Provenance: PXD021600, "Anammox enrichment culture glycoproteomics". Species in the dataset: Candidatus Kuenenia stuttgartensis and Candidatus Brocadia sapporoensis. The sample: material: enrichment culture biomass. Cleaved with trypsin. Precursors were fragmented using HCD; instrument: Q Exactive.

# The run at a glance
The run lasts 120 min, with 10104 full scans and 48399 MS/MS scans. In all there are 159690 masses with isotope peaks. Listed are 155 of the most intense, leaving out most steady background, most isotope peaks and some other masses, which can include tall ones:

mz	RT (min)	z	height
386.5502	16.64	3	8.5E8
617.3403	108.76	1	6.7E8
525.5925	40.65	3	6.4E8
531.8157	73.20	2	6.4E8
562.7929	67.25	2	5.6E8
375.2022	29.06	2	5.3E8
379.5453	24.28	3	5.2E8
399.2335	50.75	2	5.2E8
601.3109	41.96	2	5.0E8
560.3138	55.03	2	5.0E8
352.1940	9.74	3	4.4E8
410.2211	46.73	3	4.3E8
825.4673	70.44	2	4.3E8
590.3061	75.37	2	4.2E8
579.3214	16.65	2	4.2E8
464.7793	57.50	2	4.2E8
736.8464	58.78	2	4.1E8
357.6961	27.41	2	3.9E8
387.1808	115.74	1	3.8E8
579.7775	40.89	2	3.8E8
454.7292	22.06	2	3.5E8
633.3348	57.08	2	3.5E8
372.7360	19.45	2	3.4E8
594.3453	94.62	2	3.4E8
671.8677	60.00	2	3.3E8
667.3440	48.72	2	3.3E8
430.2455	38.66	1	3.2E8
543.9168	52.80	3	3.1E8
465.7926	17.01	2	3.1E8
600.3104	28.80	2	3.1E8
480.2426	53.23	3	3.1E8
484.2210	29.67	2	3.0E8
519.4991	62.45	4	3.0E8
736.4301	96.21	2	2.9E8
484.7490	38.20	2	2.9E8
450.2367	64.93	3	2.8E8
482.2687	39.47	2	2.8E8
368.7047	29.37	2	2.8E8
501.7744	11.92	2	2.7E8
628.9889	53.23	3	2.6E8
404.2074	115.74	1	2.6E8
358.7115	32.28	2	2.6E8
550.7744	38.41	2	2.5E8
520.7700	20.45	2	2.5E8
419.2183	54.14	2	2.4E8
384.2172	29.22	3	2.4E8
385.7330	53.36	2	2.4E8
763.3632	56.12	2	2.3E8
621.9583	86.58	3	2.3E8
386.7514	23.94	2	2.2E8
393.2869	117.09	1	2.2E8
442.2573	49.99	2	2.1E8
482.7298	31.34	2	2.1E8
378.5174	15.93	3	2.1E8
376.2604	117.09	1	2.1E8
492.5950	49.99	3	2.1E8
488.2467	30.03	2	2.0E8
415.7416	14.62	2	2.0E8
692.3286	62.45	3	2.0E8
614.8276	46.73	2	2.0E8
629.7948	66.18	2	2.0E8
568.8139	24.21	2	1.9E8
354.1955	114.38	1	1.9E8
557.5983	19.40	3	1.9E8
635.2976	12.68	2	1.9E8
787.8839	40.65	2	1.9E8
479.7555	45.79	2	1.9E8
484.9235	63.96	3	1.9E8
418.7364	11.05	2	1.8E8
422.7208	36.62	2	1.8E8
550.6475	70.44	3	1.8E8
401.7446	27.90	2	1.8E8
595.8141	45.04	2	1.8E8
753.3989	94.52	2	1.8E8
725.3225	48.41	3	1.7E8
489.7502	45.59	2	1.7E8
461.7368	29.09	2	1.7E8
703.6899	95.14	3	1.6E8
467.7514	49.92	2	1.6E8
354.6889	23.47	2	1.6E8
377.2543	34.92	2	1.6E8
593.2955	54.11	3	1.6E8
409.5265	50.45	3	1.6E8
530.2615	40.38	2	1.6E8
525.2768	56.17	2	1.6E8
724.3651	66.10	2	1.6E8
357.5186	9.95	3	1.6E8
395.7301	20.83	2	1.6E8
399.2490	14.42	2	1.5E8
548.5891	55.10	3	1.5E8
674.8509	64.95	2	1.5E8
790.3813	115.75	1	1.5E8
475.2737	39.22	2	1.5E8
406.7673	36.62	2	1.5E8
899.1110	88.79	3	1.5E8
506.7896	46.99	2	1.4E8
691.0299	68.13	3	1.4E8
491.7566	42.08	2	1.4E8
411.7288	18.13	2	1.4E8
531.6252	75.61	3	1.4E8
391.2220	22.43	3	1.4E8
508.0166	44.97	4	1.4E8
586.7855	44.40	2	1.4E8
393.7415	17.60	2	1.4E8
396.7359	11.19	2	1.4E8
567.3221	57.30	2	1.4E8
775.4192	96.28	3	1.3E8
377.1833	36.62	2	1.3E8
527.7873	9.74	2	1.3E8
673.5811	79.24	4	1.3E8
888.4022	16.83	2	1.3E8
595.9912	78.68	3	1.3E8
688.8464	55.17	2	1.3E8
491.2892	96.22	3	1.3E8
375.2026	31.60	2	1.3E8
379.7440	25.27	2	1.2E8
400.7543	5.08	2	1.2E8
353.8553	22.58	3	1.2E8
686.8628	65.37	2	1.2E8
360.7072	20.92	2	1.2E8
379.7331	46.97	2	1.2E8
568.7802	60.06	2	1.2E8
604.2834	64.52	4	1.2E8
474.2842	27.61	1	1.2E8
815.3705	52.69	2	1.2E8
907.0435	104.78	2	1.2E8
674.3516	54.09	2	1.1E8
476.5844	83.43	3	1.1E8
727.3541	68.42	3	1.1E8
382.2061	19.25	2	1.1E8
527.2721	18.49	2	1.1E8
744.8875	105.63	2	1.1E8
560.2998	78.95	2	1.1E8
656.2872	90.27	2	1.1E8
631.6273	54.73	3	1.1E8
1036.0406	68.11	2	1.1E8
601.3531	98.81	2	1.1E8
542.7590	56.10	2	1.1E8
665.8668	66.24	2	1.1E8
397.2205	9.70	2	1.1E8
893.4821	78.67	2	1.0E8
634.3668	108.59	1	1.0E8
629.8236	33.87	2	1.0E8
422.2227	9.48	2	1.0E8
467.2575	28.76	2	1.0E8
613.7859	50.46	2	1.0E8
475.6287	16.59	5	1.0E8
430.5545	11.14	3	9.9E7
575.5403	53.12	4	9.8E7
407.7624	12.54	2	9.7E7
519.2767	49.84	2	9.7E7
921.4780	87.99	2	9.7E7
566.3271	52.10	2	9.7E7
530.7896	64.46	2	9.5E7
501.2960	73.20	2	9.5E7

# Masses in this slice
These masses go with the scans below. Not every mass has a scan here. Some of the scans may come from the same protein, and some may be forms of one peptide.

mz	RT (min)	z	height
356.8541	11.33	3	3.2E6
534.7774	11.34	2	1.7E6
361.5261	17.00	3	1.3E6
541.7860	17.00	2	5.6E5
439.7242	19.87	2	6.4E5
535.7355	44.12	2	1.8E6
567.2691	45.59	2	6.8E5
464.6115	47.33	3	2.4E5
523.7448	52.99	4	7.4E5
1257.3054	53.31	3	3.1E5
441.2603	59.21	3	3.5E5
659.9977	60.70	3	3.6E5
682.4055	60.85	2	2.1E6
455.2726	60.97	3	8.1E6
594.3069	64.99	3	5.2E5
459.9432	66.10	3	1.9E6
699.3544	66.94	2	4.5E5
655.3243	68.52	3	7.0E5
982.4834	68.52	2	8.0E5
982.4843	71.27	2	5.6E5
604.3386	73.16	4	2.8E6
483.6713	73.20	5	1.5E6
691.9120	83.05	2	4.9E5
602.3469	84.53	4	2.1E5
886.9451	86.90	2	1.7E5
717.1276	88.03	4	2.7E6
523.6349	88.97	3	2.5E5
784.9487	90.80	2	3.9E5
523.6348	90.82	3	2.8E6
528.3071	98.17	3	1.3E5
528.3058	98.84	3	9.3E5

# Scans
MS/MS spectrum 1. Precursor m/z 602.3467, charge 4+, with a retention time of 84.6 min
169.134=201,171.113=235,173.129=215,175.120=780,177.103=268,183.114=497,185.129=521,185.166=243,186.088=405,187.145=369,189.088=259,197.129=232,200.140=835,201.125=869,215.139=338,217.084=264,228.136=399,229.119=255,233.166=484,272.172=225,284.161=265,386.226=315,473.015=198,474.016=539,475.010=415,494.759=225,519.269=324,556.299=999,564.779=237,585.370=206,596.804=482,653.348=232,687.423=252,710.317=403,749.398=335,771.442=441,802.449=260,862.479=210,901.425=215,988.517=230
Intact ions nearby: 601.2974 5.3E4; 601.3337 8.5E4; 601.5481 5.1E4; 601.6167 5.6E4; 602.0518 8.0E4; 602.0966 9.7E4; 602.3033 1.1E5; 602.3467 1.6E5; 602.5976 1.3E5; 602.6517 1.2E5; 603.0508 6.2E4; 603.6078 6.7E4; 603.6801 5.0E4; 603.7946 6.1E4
Peak annotations: none made
Candidates, best first: no confident match

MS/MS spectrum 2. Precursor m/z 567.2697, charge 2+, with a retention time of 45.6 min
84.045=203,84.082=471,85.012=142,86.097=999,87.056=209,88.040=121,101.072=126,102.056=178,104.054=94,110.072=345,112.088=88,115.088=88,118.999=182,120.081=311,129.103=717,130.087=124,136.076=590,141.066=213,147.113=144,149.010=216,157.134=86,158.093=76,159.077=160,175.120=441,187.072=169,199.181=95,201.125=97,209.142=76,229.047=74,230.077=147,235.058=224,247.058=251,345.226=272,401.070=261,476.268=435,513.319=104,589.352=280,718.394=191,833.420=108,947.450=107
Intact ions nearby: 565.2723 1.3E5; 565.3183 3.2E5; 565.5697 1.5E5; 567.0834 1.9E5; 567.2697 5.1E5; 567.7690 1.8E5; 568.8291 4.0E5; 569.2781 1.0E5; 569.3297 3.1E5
Peak annotations: 84.045 immonium E-H2O; 86.097 immonium L/I; 87.056 immonium N; 88.040 immonium D; 102.056 immonium E; 104.054 immonium M; 112.088 immonium R-NH3; 158.093 y1-NH3; 159.077 a2; 175.120 y1; 187.072 b2; 345.226 y3; 476.268 y4; 589.352 y5; 718.394 y6; 833.420 y7
Candidates, best first:
1) ADNDEIMGIR: confident, 99%
Source protein: Aminodeoxychorismate synthase, subunit II (trpG, Q1Q1G2, Kuenenia stuttgartiensis)

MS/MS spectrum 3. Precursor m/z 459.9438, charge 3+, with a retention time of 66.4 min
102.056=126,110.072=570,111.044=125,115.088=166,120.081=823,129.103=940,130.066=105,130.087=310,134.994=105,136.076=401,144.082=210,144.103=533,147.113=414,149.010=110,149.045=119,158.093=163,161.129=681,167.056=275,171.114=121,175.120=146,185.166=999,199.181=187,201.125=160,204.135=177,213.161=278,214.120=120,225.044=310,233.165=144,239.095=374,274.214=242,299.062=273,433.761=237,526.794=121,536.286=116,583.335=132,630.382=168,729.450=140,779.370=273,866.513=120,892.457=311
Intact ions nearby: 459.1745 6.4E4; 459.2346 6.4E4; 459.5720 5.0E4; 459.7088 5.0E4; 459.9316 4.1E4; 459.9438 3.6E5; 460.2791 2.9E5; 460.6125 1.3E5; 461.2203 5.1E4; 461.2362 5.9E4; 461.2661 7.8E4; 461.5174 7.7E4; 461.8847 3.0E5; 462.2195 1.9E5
Peak annotations: none made
Candidates, best first: unidentified

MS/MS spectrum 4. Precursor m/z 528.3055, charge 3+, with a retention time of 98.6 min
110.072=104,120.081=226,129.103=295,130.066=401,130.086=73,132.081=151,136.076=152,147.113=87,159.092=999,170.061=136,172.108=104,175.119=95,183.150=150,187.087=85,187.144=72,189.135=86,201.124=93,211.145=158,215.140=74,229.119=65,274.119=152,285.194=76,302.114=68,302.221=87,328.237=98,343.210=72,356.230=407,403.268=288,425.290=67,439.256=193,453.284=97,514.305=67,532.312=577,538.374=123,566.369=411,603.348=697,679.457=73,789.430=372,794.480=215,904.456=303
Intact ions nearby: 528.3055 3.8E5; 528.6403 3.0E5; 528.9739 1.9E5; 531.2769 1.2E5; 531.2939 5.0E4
Peak annotations: 159.092 immonium W; 172.108 y1-NH3; 183.150 PL-CO internal; 187.144 TI-CO internal; 189.135 y1; 201.124 LD-CO internal; 211.145 PL internal; 215.140 TI internal; 229.119 LD internal; 274.119 DW-CO internal; 285.194 y2-NH3; 302.114 DW internal; 302.221 y2; 328.237 a4; 356.230 b4; 403.268 y3; 425.290 a5; 439.256 PLLD internal; 453.284 b5; 514.305 y4-H2O; 532.312 y4; 538.374 a6; 566.369 b6; 603.348 y5; 679.457 b7; 789.430 y6; 794.480 b8; 904.456 y7
Candidates, best first:
1) KAGVPLLDWAETIR[Methyl]: fairly confident, 90%
Source protein: Hemerythrin-like domain-containing protein (KsCSTR_01370, Q1PV08, Kuenenia stuttgartiensis)

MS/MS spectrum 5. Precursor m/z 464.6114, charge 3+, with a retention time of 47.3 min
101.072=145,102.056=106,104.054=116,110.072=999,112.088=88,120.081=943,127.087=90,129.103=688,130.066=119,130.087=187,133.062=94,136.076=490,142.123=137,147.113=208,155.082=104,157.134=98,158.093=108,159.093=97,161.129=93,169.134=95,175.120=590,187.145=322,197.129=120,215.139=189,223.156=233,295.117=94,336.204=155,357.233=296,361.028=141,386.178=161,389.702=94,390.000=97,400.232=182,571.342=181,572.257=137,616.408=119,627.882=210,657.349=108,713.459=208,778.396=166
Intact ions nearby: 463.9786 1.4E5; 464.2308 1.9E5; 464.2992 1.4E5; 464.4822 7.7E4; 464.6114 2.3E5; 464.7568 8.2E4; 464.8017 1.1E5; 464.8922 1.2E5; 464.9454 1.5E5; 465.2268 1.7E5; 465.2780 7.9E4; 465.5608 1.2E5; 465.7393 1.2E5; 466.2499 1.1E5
Peak annotations: 101.072 immonium Q; 110.072 immonium H; 112.088 immonium R-NH3; 158.093 y1-NH3; 175.120 y1; 223.156 a2; 571.342 y9²⁺; 627.882 y10²⁺
Candidates, best first:
1) HIQDRDILLLR: fairly confident, 90%
Source protein: Pyridoxine 5'-phosphate synthase (pdxJ, Q1PYF5, Kuenenia stuttgartiensis)

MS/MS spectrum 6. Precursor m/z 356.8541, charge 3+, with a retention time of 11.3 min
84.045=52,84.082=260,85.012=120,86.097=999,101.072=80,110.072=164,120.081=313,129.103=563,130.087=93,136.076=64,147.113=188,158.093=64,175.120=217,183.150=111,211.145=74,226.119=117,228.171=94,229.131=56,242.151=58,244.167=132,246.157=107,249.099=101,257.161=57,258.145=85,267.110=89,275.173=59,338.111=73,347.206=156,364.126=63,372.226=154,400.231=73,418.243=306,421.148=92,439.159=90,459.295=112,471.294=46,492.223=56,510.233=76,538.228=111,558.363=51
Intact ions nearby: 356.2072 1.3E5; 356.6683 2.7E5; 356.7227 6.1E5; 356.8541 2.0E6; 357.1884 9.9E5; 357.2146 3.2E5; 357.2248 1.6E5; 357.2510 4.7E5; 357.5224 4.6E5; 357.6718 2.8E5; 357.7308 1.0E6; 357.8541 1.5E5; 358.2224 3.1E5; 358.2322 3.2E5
Peak annotations: 84.045 immonium E-H2O; 86.097 immonium L/I; 110.072 immonium H; 158.093 y1-NH3; 175.120 y1; 229.131 y2-NH3; 246.157 y2; 249.099 b2-H2O; 257.161 y5-H2O²⁺; 267.110 b2; 347.206 y3; 364.126 b3-H2O; 400.231 y4-H2O; 418.243 y4; 421.148 b4-H2O; 439.159 b4; 510.233 a5; 538.228 b5
Candidates, best first:
1) EHDGVIATAR: confident, 99%
Source protein: Hemerythrin-like domain-containing protein (KsCSTR_01370, Q1PV08, Kuenenia stuttgartiensis)

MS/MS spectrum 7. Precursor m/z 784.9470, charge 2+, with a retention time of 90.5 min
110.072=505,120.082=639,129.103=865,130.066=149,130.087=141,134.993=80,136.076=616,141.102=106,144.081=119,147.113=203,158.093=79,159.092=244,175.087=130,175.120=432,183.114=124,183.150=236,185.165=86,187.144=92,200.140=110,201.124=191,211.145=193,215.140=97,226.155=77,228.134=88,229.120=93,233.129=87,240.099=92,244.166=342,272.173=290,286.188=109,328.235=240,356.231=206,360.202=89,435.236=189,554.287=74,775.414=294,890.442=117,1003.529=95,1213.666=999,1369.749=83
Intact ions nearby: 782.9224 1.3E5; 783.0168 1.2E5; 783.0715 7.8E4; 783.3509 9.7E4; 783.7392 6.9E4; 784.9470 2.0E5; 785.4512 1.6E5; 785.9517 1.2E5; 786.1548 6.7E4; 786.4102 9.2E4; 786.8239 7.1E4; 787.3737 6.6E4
Relative to scan 4, the neutral mass is about 14.02 Da lighter. The peaks in common include scan 4's b4. Moved by the same mass: scan 4's y1 to 175.120, y6 to 775.414, y7 to 890.442.
Peak annotations: 158.093 y1-NH3; 159.092 immonium W; 175.120 y1; 183.114 b2-NH3; 200.140 b2; 228.134 AGV internal; 328.235 a4; 356.231 b4; 775.414 y6; 890.442 y7; 1003.529 y8; 1213.666 y10; 1369.749 y12
Candidates, best first:
1) KAGVPLLDWAETIR: fairly confident, 90%
Source protein: Hemerythrin-like domain-containing protein (KsCSTR_01370, Q1PV08, Kuenenia stuttgartiensis)

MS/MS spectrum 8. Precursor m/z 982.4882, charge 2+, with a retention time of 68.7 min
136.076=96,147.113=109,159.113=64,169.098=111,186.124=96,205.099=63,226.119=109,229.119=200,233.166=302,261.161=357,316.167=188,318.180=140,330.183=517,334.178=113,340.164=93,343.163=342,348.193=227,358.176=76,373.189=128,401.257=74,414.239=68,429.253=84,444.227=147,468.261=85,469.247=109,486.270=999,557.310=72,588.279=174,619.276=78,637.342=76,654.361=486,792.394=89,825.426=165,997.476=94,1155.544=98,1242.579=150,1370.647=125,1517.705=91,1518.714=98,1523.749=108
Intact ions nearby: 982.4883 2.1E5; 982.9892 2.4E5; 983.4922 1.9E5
Peak annotations: 147.113 y1; 169.098 PA internal; 205.099 FG internal; 226.119 PAG internal; 233.166 a2; 261.161 b2; 316.167 FSV-H2O internal; 318.180 y3; 330.183 b3-H2O; 334.178 FSV internal; 340.164 GNPA internal; 348.193 b3; 429.253 b4-H2O; 469.247 y5-NH3; 486.270 y5; 557.310 y6; 654.361 y7; 825.426 y9; 997.476 y11; 1155.544 y13; 1242.579 y14; 1370.647 y16; 1517.705 y17; 1518.714 y17 isotope
Candidates, best first:
1) IFSVFGASGTGN[Deamidated]GNPAPAGNK: fairly confident, 95%
Source protein: Putative regulatory protein FmdB zinc ribbon domain-containing protein (KsCSTR_22300, Q1Q3B2, Kuenenia stuttgartiensis)

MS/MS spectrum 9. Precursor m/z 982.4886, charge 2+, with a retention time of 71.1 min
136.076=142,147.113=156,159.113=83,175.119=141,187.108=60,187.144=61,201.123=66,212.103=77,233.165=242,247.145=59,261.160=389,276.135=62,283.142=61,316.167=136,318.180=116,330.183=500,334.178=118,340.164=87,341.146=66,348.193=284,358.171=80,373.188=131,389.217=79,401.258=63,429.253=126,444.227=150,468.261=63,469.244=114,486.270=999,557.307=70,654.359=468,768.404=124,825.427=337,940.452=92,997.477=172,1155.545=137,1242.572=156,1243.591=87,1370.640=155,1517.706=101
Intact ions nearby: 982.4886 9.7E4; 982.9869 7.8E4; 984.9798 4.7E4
Same precursor as scan 8, but 2 min later. Recurring here: scan 8's y6, y7, y9, y11, y13, y14, y16 and y17.
Peak annotations: 147.113 y1; 159.113 SV-CO internal; 187.108 SV internal; 212.103 NP internal; 233.165 a2; 247.145 VF internal; 261.160 b2; 276.135 FGA internal; 283.142 NPA internal; 316.167 FSV-H2O internal; 318.180 y3; 330.183 b3-H2O; 334.178 FSV internal; 340.164 GNPA internal; 348.193 b3; 389.217 y4; 429.253 b4-H2O; 469.244 y5-NH3; 486.270 y5; 557.307 y6; 654.359 y7; 768.404 y8; 825.427 y9; 940.452 y10; 997.477 y11; 1155.545 y13; 1242.572 y14; 1370.640 y16; 1517.706 y17
Candidates, best first:
1) IFSVFGASGTGN[Deamidated]GNPAPAGNK: confident, 98%
Source protein: Putative regulatory protein FmdB zinc ribbon domain-containing protein (KsCSTR_22300, Q1Q3B2, Kuenenia stuttgartiensis)

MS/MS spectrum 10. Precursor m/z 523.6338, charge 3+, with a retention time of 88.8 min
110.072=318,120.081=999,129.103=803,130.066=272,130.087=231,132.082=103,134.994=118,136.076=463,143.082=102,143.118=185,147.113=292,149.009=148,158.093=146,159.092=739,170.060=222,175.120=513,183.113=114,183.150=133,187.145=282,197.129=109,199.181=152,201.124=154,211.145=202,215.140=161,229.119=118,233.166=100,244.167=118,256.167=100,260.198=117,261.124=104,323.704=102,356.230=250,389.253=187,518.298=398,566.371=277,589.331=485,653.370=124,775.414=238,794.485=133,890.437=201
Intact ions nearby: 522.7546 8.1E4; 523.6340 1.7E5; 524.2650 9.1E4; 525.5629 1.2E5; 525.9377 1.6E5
The same neutral mass as scan 7, in a different charge state, but 2 min earlier. Shared peaks include that scan's b4, y1, y6 and y7.
Peak annotations: 120.081 b3-H2O²⁺; 158.093 y1-NH3; 159.092 immonium W; 175.120 y1; 183.113 b2-NH3; 356.230 b4; 389.253 y3; 518.298 y4; 566.371 b6; 589.331 y5; 775.414 y6; 794.485 b8; 890.437 y7
Candidates, best first:
1) KAGVPLLDWAETIR: confident, 99%
Source protein: Hemerythrin-like domain-containing protein (KsCSTR_01370, Q1PV08, Kuenenia stuttgartiensis)

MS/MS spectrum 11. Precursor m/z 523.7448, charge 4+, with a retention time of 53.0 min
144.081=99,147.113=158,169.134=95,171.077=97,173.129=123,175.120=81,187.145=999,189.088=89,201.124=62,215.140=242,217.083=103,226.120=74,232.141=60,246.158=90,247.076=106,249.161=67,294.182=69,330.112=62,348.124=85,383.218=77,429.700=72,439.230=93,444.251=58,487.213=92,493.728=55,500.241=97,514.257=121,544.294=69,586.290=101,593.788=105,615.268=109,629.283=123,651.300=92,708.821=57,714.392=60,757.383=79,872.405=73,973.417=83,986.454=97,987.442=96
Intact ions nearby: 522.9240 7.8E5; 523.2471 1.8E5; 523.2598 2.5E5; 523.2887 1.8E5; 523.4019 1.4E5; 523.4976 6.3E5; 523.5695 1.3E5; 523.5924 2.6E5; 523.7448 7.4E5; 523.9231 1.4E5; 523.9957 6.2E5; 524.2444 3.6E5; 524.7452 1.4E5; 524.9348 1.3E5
Peak annotations: none made
Candidates, best first: no confident match

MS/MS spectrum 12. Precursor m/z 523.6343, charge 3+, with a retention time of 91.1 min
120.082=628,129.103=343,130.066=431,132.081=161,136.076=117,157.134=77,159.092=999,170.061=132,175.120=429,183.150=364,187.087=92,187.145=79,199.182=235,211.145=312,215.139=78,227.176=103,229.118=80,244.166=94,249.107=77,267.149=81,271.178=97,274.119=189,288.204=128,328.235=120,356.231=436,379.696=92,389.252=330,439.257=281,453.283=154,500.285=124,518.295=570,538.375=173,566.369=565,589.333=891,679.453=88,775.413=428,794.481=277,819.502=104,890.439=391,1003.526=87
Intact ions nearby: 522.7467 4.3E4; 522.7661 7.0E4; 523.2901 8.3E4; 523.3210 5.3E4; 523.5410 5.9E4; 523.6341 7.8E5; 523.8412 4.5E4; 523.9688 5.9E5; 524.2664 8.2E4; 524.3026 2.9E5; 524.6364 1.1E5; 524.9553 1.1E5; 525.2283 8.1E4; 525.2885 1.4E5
Same precursor as scan 10, but 2 min later. The peaks in common include scan 10's b6, b8, y1, y3, y4, y5, y6 and y7.
Peak annotations: 159.092 immonium W; 175.120 y1; 183.150 PL-CO internal; 187.145 TI-CO internal; 199.182 LL-CO internal; 211.145 PL internal; 215.139 TI internal; 227.176 LL internal; 229.118 LD internal; 271.178 y2-NH3; 288.204 y2; 328.235 a4; 356.231 b4; 379.696 y6-NH3²⁺; 389.252 y3; 439.257 PLLD internal; 453.283 b5; 500.285 y4-H2O; 518.295 y4; 538.375 a6; 566.369 b6; 589.333 y5; 679.453 b7; 775.413 y6; 794.481 b8; 890.439 y7; 1003.526 y8
Candidates, best first:
1) KAGVPLLDWAETIR: confident, 99%
Source protein: Hemerythrin-like domain-containing protein (KsCSTR_01370, Q1PV08, Kuenenia stuttgartiensis)

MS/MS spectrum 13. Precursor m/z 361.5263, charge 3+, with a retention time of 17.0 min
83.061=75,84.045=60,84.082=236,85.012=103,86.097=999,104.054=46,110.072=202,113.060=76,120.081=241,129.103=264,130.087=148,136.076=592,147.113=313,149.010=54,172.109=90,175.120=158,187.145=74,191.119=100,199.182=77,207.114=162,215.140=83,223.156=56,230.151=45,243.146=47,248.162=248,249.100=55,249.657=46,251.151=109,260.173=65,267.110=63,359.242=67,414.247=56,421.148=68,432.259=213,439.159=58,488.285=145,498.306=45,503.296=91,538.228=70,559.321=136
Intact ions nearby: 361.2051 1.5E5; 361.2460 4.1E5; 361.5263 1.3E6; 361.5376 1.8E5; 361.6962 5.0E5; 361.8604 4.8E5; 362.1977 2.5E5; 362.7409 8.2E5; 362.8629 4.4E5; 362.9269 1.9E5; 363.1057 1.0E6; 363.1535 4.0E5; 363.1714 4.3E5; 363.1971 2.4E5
Relative to scan 6, this peptide measures about 14.02 Da heavier. Recurring here: scan 6's b2, b4 and b5. Shifted by that mass: scan 6's y2 to 260.173, y4 to 432.259.
Peak annotations: 84.045 immonium E-H2O; 86.097 immonium L/I; 110.072 immonium H; 172.109 y1-NH3; 243.146 y2-NH3; 249.100 b2-H2O; 260.173 y2; 267.110 b2; 414.247 y4-H2O; 421.148 b4-H2O; 432.259 y4; 439.159 b4; 538.228 b5
Candidates, best first:
1) EHDGVIATAR[Methyl]: leaning, 75%
Source protein: Hemerythrin-like domain-containing protein (KsCSTR_01370, Q1PV08, Kuenenia stuttgartiensis), if the peptide is right

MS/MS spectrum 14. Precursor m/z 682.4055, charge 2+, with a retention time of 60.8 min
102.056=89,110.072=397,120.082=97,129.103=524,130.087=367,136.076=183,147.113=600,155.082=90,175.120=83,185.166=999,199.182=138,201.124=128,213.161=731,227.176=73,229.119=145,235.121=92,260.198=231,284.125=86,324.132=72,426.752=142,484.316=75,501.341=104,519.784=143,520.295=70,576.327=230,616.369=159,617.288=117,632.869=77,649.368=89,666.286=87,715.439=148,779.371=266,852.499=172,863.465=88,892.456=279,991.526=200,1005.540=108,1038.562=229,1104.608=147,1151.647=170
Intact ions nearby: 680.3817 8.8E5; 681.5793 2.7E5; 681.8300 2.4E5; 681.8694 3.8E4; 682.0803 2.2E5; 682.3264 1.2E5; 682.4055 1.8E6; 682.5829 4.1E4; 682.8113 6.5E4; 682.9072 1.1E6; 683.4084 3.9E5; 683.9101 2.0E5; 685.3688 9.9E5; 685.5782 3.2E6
Peak annotations: 102.056 immonium E; 110.072 immonium H; 129.103 y1-H2O; 130.087 y1-NH3; 147.113 y1; 185.166 a2; 199.182 LL-CO internal; 213.161 b2; 227.176 LL internal; 260.198 y2; 324.132 GEH internal; 426.752 y7²⁺; 484.316 y4-NH3; 501.341 y4; 519.784 y9²⁺; 576.327 y10²⁺; 616.369 y5; 632.869 y11²⁺; 649.368 b6; 715.439 y6; 852.499 y7; 863.465 b8; 991.526 b9; 1038.562 y9; 1104.608 b10; 1151.647 y10
Candidates, best first:
1) VLLGEHVDQLIK: confident, 99%
Source protein: Hemerythrin-like domain-containing protein (KsCSTR_01370, Q1PV08, Kuenenia stuttgartiensis)

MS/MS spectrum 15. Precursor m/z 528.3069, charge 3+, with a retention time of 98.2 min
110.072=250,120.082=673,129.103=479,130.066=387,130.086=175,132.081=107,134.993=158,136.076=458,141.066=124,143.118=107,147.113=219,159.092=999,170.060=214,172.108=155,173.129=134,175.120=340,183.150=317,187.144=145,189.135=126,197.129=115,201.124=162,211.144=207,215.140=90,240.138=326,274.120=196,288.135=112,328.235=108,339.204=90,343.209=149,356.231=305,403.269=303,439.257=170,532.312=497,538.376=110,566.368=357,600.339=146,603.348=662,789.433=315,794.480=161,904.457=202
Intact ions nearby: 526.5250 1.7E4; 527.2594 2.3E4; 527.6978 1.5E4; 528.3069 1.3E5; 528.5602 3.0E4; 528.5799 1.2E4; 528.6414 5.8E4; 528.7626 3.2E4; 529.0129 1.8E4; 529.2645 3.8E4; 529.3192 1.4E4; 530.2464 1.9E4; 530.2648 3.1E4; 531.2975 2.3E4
Same precursor as scan 4 and at about the same time. Recurring here: that scan's b6, b8, y1, y3, y4, y5, y6 and y7.
Peak annotations: 159.092 immonium W; 172.108 y1-NH3; 183.150 PL-CO internal; 187.144 TI-CO internal; 189.135 y1; 197.129 VP internal; 211.144 PL internal; 215.140 TI internal; 240.138 b3-NH3; 328.235 a4; 339.204 b4-NH3; 356.231 b4; 403.269 y3; 439.257 PLLD internal; 532.312 y4; 538.376 a6; 566.368 b6; 603.348 y5; 789.433 y6; 794.480 b8; 904.457 y7
Candidates, best first:
1) KAGVPLLDWAETIR[Methyl]: fairly confident, 85%
Source protein: Hemerythrin-like domain-containing protein (KsCSTR_01370, Q1PV08, Kuenenia stuttgartiensis)

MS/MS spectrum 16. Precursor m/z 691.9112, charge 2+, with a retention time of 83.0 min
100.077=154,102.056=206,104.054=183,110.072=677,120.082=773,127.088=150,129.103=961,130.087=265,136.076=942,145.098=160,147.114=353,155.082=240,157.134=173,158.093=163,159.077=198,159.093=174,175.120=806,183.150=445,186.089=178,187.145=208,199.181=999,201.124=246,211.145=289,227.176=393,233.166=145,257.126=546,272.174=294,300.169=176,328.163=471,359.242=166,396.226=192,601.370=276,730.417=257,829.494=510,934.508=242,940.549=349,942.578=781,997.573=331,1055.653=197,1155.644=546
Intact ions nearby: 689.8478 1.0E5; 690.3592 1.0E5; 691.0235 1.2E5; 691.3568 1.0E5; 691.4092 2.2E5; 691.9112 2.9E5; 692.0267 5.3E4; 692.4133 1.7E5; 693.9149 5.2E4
Peak annotations: 158.093 y1-NH3; 175.120 y1; 257.126 b3; 300.169 a4; 328.163 b4; 829.494 y7; 942.578 y8; 1055.653 y9
Candidates, best first:
1) AANAILSQLNLVR: fairly confident, 90%
Source protein: histidine kinase (KSMBR1_3556, Q1Q3V5, Kuenenia stuttgartiensis)
Likely also present: ILGTGPIELEALR, charge 2, m/z 691.41; its peaks: 227.176 b2; 359.242 y3; 601.370 y5; 730.417 y6; 940.549 y8; 997.573 y9; 1155.644 y11

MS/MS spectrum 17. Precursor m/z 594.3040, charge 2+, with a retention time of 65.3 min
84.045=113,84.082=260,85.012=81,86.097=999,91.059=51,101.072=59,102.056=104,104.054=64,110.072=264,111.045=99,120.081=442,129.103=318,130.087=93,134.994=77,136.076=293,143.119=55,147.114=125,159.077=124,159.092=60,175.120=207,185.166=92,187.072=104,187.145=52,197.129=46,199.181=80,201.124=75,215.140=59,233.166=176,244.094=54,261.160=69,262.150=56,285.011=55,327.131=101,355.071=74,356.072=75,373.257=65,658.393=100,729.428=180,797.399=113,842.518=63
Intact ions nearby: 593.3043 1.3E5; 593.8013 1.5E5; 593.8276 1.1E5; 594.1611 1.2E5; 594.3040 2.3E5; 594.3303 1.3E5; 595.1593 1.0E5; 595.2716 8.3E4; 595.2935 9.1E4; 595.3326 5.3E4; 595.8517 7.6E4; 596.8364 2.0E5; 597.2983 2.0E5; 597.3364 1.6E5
Peak annotations: 84.045 immonium E-H2O; 86.097 immonium L/I; 102.056 immonium E; 120.081 immonium F; 136.076 immonium Y; 175.120 y1; 233.166 a2; 261.160 b2; 797.399 b6
Candidates, best first:
1) IFEPFYTNR picked at isotope +1: doubtful, 30%
Source protein: histidine kinase (KSMBR1_3556, Q1Q3V5, Kuenenia stuttgartiensis), if the peptide is right

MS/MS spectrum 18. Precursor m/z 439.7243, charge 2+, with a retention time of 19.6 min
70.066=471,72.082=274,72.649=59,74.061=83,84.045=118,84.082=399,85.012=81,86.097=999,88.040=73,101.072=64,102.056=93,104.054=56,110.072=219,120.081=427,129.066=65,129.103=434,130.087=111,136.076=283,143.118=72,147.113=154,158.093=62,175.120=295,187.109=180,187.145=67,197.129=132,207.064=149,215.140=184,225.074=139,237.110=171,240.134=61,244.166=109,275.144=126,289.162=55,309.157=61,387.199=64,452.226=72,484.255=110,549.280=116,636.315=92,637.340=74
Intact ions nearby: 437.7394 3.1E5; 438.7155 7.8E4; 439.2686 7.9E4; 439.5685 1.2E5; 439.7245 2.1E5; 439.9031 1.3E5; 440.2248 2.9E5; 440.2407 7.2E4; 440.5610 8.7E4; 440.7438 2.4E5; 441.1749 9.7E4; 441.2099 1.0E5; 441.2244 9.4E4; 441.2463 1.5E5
Peak annotations: none made
Candidates, best first: no peptide assigned

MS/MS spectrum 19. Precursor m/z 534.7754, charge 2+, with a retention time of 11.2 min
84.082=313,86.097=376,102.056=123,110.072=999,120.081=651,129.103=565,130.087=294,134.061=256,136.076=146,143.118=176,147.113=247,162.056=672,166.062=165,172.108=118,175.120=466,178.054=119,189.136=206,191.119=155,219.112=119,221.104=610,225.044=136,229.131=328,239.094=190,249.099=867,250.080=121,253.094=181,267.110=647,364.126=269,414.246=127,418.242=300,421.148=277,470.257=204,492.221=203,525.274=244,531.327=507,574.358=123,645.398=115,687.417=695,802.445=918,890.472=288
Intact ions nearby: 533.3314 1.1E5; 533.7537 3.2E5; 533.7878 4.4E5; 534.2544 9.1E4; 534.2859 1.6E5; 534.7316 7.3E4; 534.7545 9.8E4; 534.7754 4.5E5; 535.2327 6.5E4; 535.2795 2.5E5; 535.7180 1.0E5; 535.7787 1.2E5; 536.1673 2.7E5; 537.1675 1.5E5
The same neutral mass as scan 6, at another charge and at about the same time. Recurring here: scan 6's b2, y1 and y4.
Peak annotations: 86.097 immonium L/I; 102.056 a1; 110.072 immonium H; 175.120 y1; 229.131 y2-NH3; 249.099 b2-H2O; 253.094 HD internal; 267.110 b2; 364.126 b3-H2O; 418.242 y4; 421.148 b4-H2O; 470.257 y9²⁺; 531.327 y5; 687.417 y7; 802.445 y8
Candidates, best first:
1) EHDGVIATAR: confident, 99%
Source protein: Hemerythrin-like domain-containing protein (KsCSTR_01370, Q1PV08, Kuenenia stuttgartiensis)

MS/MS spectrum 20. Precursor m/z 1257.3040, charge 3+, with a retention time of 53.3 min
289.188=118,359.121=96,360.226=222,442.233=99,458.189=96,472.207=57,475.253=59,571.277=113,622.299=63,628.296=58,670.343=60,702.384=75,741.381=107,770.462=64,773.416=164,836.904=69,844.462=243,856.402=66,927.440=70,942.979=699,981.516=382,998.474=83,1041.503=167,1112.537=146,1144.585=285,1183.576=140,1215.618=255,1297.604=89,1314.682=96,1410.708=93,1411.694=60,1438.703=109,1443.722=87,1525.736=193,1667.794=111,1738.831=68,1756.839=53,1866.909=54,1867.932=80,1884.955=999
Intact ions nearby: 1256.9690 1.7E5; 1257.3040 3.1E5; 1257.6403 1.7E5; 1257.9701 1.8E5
Peak annotations: none made
Candidates, best first: no confident match

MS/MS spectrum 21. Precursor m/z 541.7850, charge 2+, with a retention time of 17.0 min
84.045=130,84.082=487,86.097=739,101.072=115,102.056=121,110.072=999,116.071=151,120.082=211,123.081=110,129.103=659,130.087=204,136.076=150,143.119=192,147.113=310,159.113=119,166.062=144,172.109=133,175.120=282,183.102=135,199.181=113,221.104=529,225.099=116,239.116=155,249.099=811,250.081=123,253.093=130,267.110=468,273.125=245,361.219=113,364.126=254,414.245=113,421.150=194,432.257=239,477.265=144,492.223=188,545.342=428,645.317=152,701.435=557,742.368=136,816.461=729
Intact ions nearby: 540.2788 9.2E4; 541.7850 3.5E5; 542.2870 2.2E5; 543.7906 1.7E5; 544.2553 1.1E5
Relative to scan 6, this peptide measures about 14.01 Da heavier. Recurring here: that scan's b2. Shifted by that mass: scan 6's y3 to 361.219, y4 to 432.257.
Peak annotations: 84.045 immonium E-H2O; 86.097 immonium L/I; 102.056 a1; 110.072 immonium H; 172.109 y1-NH3; 225.099 HD-CO internal; 239.116 a2; 249.099 b2-H2O; 253.093 HD internal; 267.110 b2; 361.219 y3; 364.126 b3-H2O; 414.245 y4-H2O; 421.150 b4-H2O; 432.257 y4; 477.265 y9²⁺; 545.342 y5; 701.435 y7; 816.461 y8
Candidates, best first:
1) EHDGVIATAR[Methyl]: tentative, 60%
Source protein: Hemerythrin-like domain-containing protein (KsCSTR_01370, Q1PV08, Kuenenia stuttgartiensis), if the peptide is right

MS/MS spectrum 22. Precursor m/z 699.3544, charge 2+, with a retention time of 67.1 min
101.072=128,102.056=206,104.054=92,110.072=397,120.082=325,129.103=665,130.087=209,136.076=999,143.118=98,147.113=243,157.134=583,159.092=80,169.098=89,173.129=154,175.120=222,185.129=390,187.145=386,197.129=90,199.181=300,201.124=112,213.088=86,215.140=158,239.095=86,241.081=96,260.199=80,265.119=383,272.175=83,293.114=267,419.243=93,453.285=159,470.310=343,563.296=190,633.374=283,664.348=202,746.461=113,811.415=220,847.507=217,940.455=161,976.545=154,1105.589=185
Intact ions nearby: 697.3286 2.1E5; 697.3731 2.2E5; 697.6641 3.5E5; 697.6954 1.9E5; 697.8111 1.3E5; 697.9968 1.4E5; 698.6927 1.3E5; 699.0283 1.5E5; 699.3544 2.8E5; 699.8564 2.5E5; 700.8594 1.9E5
Peak annotations: none made
Candidates, best first: not identified

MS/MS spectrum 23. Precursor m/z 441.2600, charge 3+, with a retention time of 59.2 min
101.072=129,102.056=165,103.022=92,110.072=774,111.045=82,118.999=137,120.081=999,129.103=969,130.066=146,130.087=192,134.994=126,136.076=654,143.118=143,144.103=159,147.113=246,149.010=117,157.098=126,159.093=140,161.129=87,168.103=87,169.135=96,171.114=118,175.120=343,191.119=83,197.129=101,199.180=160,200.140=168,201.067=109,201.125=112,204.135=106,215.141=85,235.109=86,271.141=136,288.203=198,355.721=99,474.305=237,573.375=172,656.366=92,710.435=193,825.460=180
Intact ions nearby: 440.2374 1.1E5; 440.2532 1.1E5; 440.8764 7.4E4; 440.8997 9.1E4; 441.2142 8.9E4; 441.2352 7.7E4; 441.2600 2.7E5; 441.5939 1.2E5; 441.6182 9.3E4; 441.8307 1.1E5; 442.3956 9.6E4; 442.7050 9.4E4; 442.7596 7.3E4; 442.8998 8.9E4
Peak annotations: none made
Candidates, best first: unidentified

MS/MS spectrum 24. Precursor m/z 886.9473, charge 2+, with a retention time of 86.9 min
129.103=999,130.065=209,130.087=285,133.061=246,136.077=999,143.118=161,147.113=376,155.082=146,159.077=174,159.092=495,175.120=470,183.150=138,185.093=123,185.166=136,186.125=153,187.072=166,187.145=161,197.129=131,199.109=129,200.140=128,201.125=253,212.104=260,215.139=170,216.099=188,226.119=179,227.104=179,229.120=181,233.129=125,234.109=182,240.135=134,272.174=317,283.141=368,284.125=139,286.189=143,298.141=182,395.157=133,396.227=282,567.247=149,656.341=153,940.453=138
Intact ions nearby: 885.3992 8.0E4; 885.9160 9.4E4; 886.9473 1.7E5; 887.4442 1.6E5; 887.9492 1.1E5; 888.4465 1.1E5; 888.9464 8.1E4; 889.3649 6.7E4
Peak annotations: none made
Candidates, best first: unassigned

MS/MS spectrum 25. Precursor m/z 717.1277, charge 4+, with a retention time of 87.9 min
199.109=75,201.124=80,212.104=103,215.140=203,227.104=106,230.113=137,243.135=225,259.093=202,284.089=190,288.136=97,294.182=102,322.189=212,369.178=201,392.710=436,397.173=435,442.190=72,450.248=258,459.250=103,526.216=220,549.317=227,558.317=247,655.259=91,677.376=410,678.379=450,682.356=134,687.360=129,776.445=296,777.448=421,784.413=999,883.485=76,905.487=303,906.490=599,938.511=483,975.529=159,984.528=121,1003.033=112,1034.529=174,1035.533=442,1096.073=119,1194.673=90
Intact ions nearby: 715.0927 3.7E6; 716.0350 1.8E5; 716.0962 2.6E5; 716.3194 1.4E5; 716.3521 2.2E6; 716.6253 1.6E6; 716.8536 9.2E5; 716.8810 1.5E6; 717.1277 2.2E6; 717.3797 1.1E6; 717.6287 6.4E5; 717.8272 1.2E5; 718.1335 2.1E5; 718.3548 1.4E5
Peak annotations: none made
Candidates, best first: unassigned

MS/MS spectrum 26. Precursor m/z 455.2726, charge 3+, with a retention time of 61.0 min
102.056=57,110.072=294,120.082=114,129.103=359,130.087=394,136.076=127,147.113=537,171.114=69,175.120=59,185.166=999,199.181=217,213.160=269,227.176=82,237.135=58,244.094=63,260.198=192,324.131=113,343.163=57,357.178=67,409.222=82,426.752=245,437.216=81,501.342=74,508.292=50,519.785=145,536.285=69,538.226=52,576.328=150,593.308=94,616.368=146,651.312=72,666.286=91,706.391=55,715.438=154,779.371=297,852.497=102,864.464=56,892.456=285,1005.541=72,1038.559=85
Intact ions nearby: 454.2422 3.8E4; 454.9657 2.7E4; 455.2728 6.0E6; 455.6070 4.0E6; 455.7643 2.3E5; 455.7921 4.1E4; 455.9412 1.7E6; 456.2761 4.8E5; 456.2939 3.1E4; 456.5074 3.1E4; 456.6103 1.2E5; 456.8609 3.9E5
The same neutral mass as scan 14, at another charge and at about the same time. Recurring here: that scan's y4, y5, y6, y7, y7²⁺, y9, y9²⁺ and y10²⁺.
Peak annotations: 102.056 immonium E; 110.072 immonium H; 129.103 y1-H2O; 130.087 y1-NH3; 147.113 y1; 171.114 LG internal; 185.166 a2; 199.181 LL-CO internal; 213.160 b2; 227.176 LL internal; 237.135 HV internal; 244.094 DQ internal; 260.198 y2; 324.131 GEH internal; 343.163 VDQ internal; 357.178 DQL internal; 426.752 y7²⁺; 437.216 LGEH internal; 501.342 y4; 519.785 y9²⁺; 576.328 y10²⁺; 616.368 y5; 715.438 y6; 852.497 y7; 1038.559 y9
Candidates, best first:
1) VLLGEHVDQLIK: confident, 99%
Source protein: Hemerythrin-like domain-containing protein (KsCSTR_01370, Q1PV08, Kuenenia stuttgartiensis)

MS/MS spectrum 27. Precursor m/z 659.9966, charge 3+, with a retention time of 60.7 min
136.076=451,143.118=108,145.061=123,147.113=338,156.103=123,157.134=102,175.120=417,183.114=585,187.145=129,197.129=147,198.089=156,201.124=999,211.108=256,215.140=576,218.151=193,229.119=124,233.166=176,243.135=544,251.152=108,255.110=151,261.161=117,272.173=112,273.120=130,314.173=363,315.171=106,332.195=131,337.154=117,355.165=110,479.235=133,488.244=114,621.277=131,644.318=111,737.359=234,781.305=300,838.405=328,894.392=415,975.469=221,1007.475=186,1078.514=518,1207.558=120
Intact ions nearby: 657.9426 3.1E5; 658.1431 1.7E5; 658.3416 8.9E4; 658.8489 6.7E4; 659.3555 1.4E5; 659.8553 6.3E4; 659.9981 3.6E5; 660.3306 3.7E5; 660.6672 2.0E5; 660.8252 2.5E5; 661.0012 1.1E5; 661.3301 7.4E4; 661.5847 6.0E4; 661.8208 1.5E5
Peak annotations: 136.076 immonium Y; 147.113 y1; 201.124 a2; 211.108 b2-H2O; 218.151 y2; 229.119 b2; 255.110 GSQ-H2O internal; 273.120 GSQ internal; 315.171 y3-NH3; 332.195 y3; 355.165 b4-H2O; 479.235 y9-H2O²⁺; 488.244 y9²⁺; 737.359 y7; 838.405 y8; 975.469 y9
Candidates, best first:
1) EVGSQFIELHTGNYANAK: fairly confident, 90%
Source protein: Pyridoxine 5'-phosphate synthase (pdxJ, Q1PYF5, Kuenenia stuttgartiensis)

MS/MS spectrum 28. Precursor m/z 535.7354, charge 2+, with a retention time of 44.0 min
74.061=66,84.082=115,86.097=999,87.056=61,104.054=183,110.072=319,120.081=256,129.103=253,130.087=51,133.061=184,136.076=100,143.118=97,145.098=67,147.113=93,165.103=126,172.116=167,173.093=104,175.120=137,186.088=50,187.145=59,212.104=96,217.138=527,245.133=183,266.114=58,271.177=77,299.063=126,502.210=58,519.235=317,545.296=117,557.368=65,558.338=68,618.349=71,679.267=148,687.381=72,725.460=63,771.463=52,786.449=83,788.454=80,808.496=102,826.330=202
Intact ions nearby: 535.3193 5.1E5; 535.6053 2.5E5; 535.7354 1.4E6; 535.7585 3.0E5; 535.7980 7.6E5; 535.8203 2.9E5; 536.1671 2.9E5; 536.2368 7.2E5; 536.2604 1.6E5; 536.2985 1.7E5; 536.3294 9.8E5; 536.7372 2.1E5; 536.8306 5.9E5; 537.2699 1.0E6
Peak annotations: 86.097 immonium L/I; 104.054 immonium M; 120.081 immonium F; 175.120 y1; 217.138 a2; 245.133 b2; 502.210 y4-NH3; 519.235 y4; 679.267 y5; 826.330 y6
Candidates, best first:
1) MLFC[Carbamidomethyl]PSC[Carbamidomethyl]R: confident, 99%
Source protein: Putative regulatory protein FmdB zinc ribbon domain-containing protein (KsCSTR_22300, Q1Q3B2, Kuenenia stuttgartiensis)

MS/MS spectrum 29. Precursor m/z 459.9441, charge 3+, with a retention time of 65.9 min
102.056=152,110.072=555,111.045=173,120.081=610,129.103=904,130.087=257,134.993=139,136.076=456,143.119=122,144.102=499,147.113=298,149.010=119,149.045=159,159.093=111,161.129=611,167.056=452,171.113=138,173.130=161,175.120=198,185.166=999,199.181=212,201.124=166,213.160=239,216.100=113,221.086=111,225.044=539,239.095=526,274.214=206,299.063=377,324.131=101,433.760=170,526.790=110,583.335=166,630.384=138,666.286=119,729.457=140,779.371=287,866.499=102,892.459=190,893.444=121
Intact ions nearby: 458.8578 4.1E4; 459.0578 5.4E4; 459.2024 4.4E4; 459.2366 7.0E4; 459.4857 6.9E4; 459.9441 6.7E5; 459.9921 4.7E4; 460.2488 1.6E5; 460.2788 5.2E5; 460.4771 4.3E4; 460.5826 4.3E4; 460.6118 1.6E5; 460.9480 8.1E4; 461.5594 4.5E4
Peak annotations: none made
Candidates, best first: no peptide assigned

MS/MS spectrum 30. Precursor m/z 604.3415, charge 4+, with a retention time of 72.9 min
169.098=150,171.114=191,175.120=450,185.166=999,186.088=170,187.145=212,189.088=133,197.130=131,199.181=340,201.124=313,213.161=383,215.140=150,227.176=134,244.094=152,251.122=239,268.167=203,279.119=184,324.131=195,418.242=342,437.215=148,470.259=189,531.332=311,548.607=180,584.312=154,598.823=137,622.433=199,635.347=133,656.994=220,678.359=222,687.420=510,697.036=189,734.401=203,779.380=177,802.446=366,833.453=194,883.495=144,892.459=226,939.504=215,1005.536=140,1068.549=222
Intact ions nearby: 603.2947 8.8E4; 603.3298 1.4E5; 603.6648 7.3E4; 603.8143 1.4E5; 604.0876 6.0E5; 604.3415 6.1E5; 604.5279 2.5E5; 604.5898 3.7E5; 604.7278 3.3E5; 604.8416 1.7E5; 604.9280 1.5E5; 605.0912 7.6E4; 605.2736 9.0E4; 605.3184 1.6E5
Peak annotations: 171.114 LG internal; 175.120 y1; 185.166 a2; 199.181 LL-CO internal; 213.161 b2; 227.176 LL internal; 244.094 DQ internal; 324.131 GEH internal; 418.242 y4; 437.215 LGEH internal; 470.259 y9²⁺; 531.332 y5; 598.823 y11²⁺; 687.420 y7; 734.401 y20³⁺; 802.446 y8; 833.453 y15²⁺; 939.504 y9; 1068.549 y10
Candidates, best first:
1) VLLGEHVDQLIKEHDGVIATAR picked at isotope +1: confident, 99%
Source protein: Hemerythrin-like domain-containing protein (KsCSTR_01370, Q1PV08, Kuenenia stuttgartiensis)

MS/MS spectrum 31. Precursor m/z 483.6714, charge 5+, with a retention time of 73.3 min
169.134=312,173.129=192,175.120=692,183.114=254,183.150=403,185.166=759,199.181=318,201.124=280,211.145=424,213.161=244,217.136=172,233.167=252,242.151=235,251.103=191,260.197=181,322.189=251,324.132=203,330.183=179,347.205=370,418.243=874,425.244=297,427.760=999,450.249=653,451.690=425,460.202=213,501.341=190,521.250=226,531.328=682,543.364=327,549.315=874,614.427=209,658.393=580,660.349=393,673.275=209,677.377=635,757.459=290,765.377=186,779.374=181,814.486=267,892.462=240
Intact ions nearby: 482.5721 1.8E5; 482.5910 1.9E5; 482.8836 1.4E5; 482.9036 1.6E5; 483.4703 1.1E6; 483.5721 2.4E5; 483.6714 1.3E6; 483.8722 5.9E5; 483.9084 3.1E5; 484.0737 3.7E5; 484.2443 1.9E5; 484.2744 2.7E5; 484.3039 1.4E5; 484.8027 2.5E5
Peak annotations: 175.120 y1; 185.166 a2; 213.161 b2; 324.132 GEH internal; 330.183 y3-NH3; 347.205 y3; 418.243 y4; 531.328 y5
Candidates, best first:
1) VLLGEHVDQLIKEHDGVIATAR picked at isotope +1: fairly confident, 90%
Source protein: Hemerythrin-like domain-containing protein (KsCSTR_01370, Q1PV08, Kuenenia stuttgartiensis)

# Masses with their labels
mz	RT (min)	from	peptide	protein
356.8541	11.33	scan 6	EHDGVIATAR	Hemerythrin-like domain-containing protein (Q1PV08)
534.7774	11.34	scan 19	EHDGVIATAR	Hemerythrin-like domain-containing protein (Q1PV08)
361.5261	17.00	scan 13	EHDGVIATAR[Methyl] (uncertain)	Hemerythrin-like domain-containing protein (Q1PV08), if the peptide is right
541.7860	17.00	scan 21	EHDGVIATAR[Methyl] (uncertain)	Hemerythrin-like domain-containing protein (Q1PV08), if the peptide is right
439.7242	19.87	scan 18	not assigned	-
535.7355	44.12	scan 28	MLFC[Carbamidomethyl]PSC[Carbamidomethyl]R	Putative regulatory protein FmdB zinc ribbon domain-containing protein (Q1Q3B2)
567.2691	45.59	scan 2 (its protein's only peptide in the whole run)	ADNDEIMGIR	trpG (rests on one peptide)
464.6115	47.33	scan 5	HIQDRDILLLR	pdxJ
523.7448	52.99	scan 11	not assigned	-
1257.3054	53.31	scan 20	not assigned	-
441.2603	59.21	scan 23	not assigned	-
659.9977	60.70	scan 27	EVGSQFIELHTGNYANAK	pdxJ
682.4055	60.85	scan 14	VLLGEHVDQLIK	Hemerythrin-like domain-containing protein (Q1PV08)
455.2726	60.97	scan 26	VLLGEHVDQLIK	Hemerythrin-like domain-containing protein (Q1PV08)
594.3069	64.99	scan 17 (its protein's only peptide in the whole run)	IFEPFYTNR picked at isotope +1 (only a guess)	histidine kinase (Q1Q3V5), if the peptide is right (rests on one peptide)
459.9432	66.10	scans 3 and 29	not assigned	-
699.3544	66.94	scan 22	not assigned	-
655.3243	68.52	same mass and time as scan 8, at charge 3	IFSVFGASGTGN[Deamidated]GNPAPAGNK	Putative regulatory protein FmdB zinc ribbon domain-containing protein (Q1Q3B2)
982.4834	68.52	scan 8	IFSVFGASGTGN[Deamidated]GNPAPAGNK	Putative regulatory protein FmdB zinc ribbon domain-containing protein (Q1Q3B2)
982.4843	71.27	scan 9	IFSVFGASGTGN[Deamidated]GNPAPAGNK	Putative regulatory protein FmdB zinc ribbon domain-containing protein (Q1Q3B2)
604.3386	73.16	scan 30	VLLGEHVDQLIKEHDGVIATAR picked at isotope +1	Hemerythrin-like domain-containing protein (Q1PV08)
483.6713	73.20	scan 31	VLLGEHVDQLIKEHDGVIATAR picked at isotope +1	Hemerythrin-like domain-containing protein (Q1PV08)
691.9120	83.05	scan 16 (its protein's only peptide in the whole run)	AANAILSQLNLVR	histidine kinase (Q1Q3V5) (rests on one peptide)
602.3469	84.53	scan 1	not assigned	-
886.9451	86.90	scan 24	not assigned	-
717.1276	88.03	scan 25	not assigned	-
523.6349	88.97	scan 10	KAGVPLLDWAETIR	Hemerythrin-like domain-containing protein (Q1PV08)
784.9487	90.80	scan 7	KAGVPLLDWAETIR	Hemerythrin-like domain-containing protein (Q1PV08)
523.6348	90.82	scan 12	KAGVPLLDWAETIR	Hemerythrin-like domain-containing protein (Q1PV08)
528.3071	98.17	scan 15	KAGVPLLDWAETIR[Methyl]	Hemerythrin-like domain-containing protein (Q1PV08)
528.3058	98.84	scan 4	KAGVPLLDWAETIR[Methyl]	Hemerythrin-like domain-containing protein (Q1PV08)

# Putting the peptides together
- Scans 4, 6, 7, 10, 12, 14, 15, 19, 26, 30 and 31: 4 peptides of Hemerythrin-like domain-containing protein (KsCSTR_01370, Q1PV08, Kuenenia stuttgartiensis). These scans cover residues 64-85 and 145-158 of its 160 residues. Scans 13 and 21 may belong here too.
- Scans 5 and 27: 2 peptides of Pyridoxine 5'-phosphate synthase (pdxJ, Q1PYF5, Kuenenia stuttgartiensis). These scans cover residues 50-60 and 144-161 of its 249 residues.
- Scans 8, 9 and 28: 2 peptides of Putative regulatory protein FmdB zinc ribbon domain-containing protein (KsCSTR_22300, Q1Q3B2, Kuenenia stuttgartiensis). These scans cover residues 27-34 and 41-61 of its 72 residues.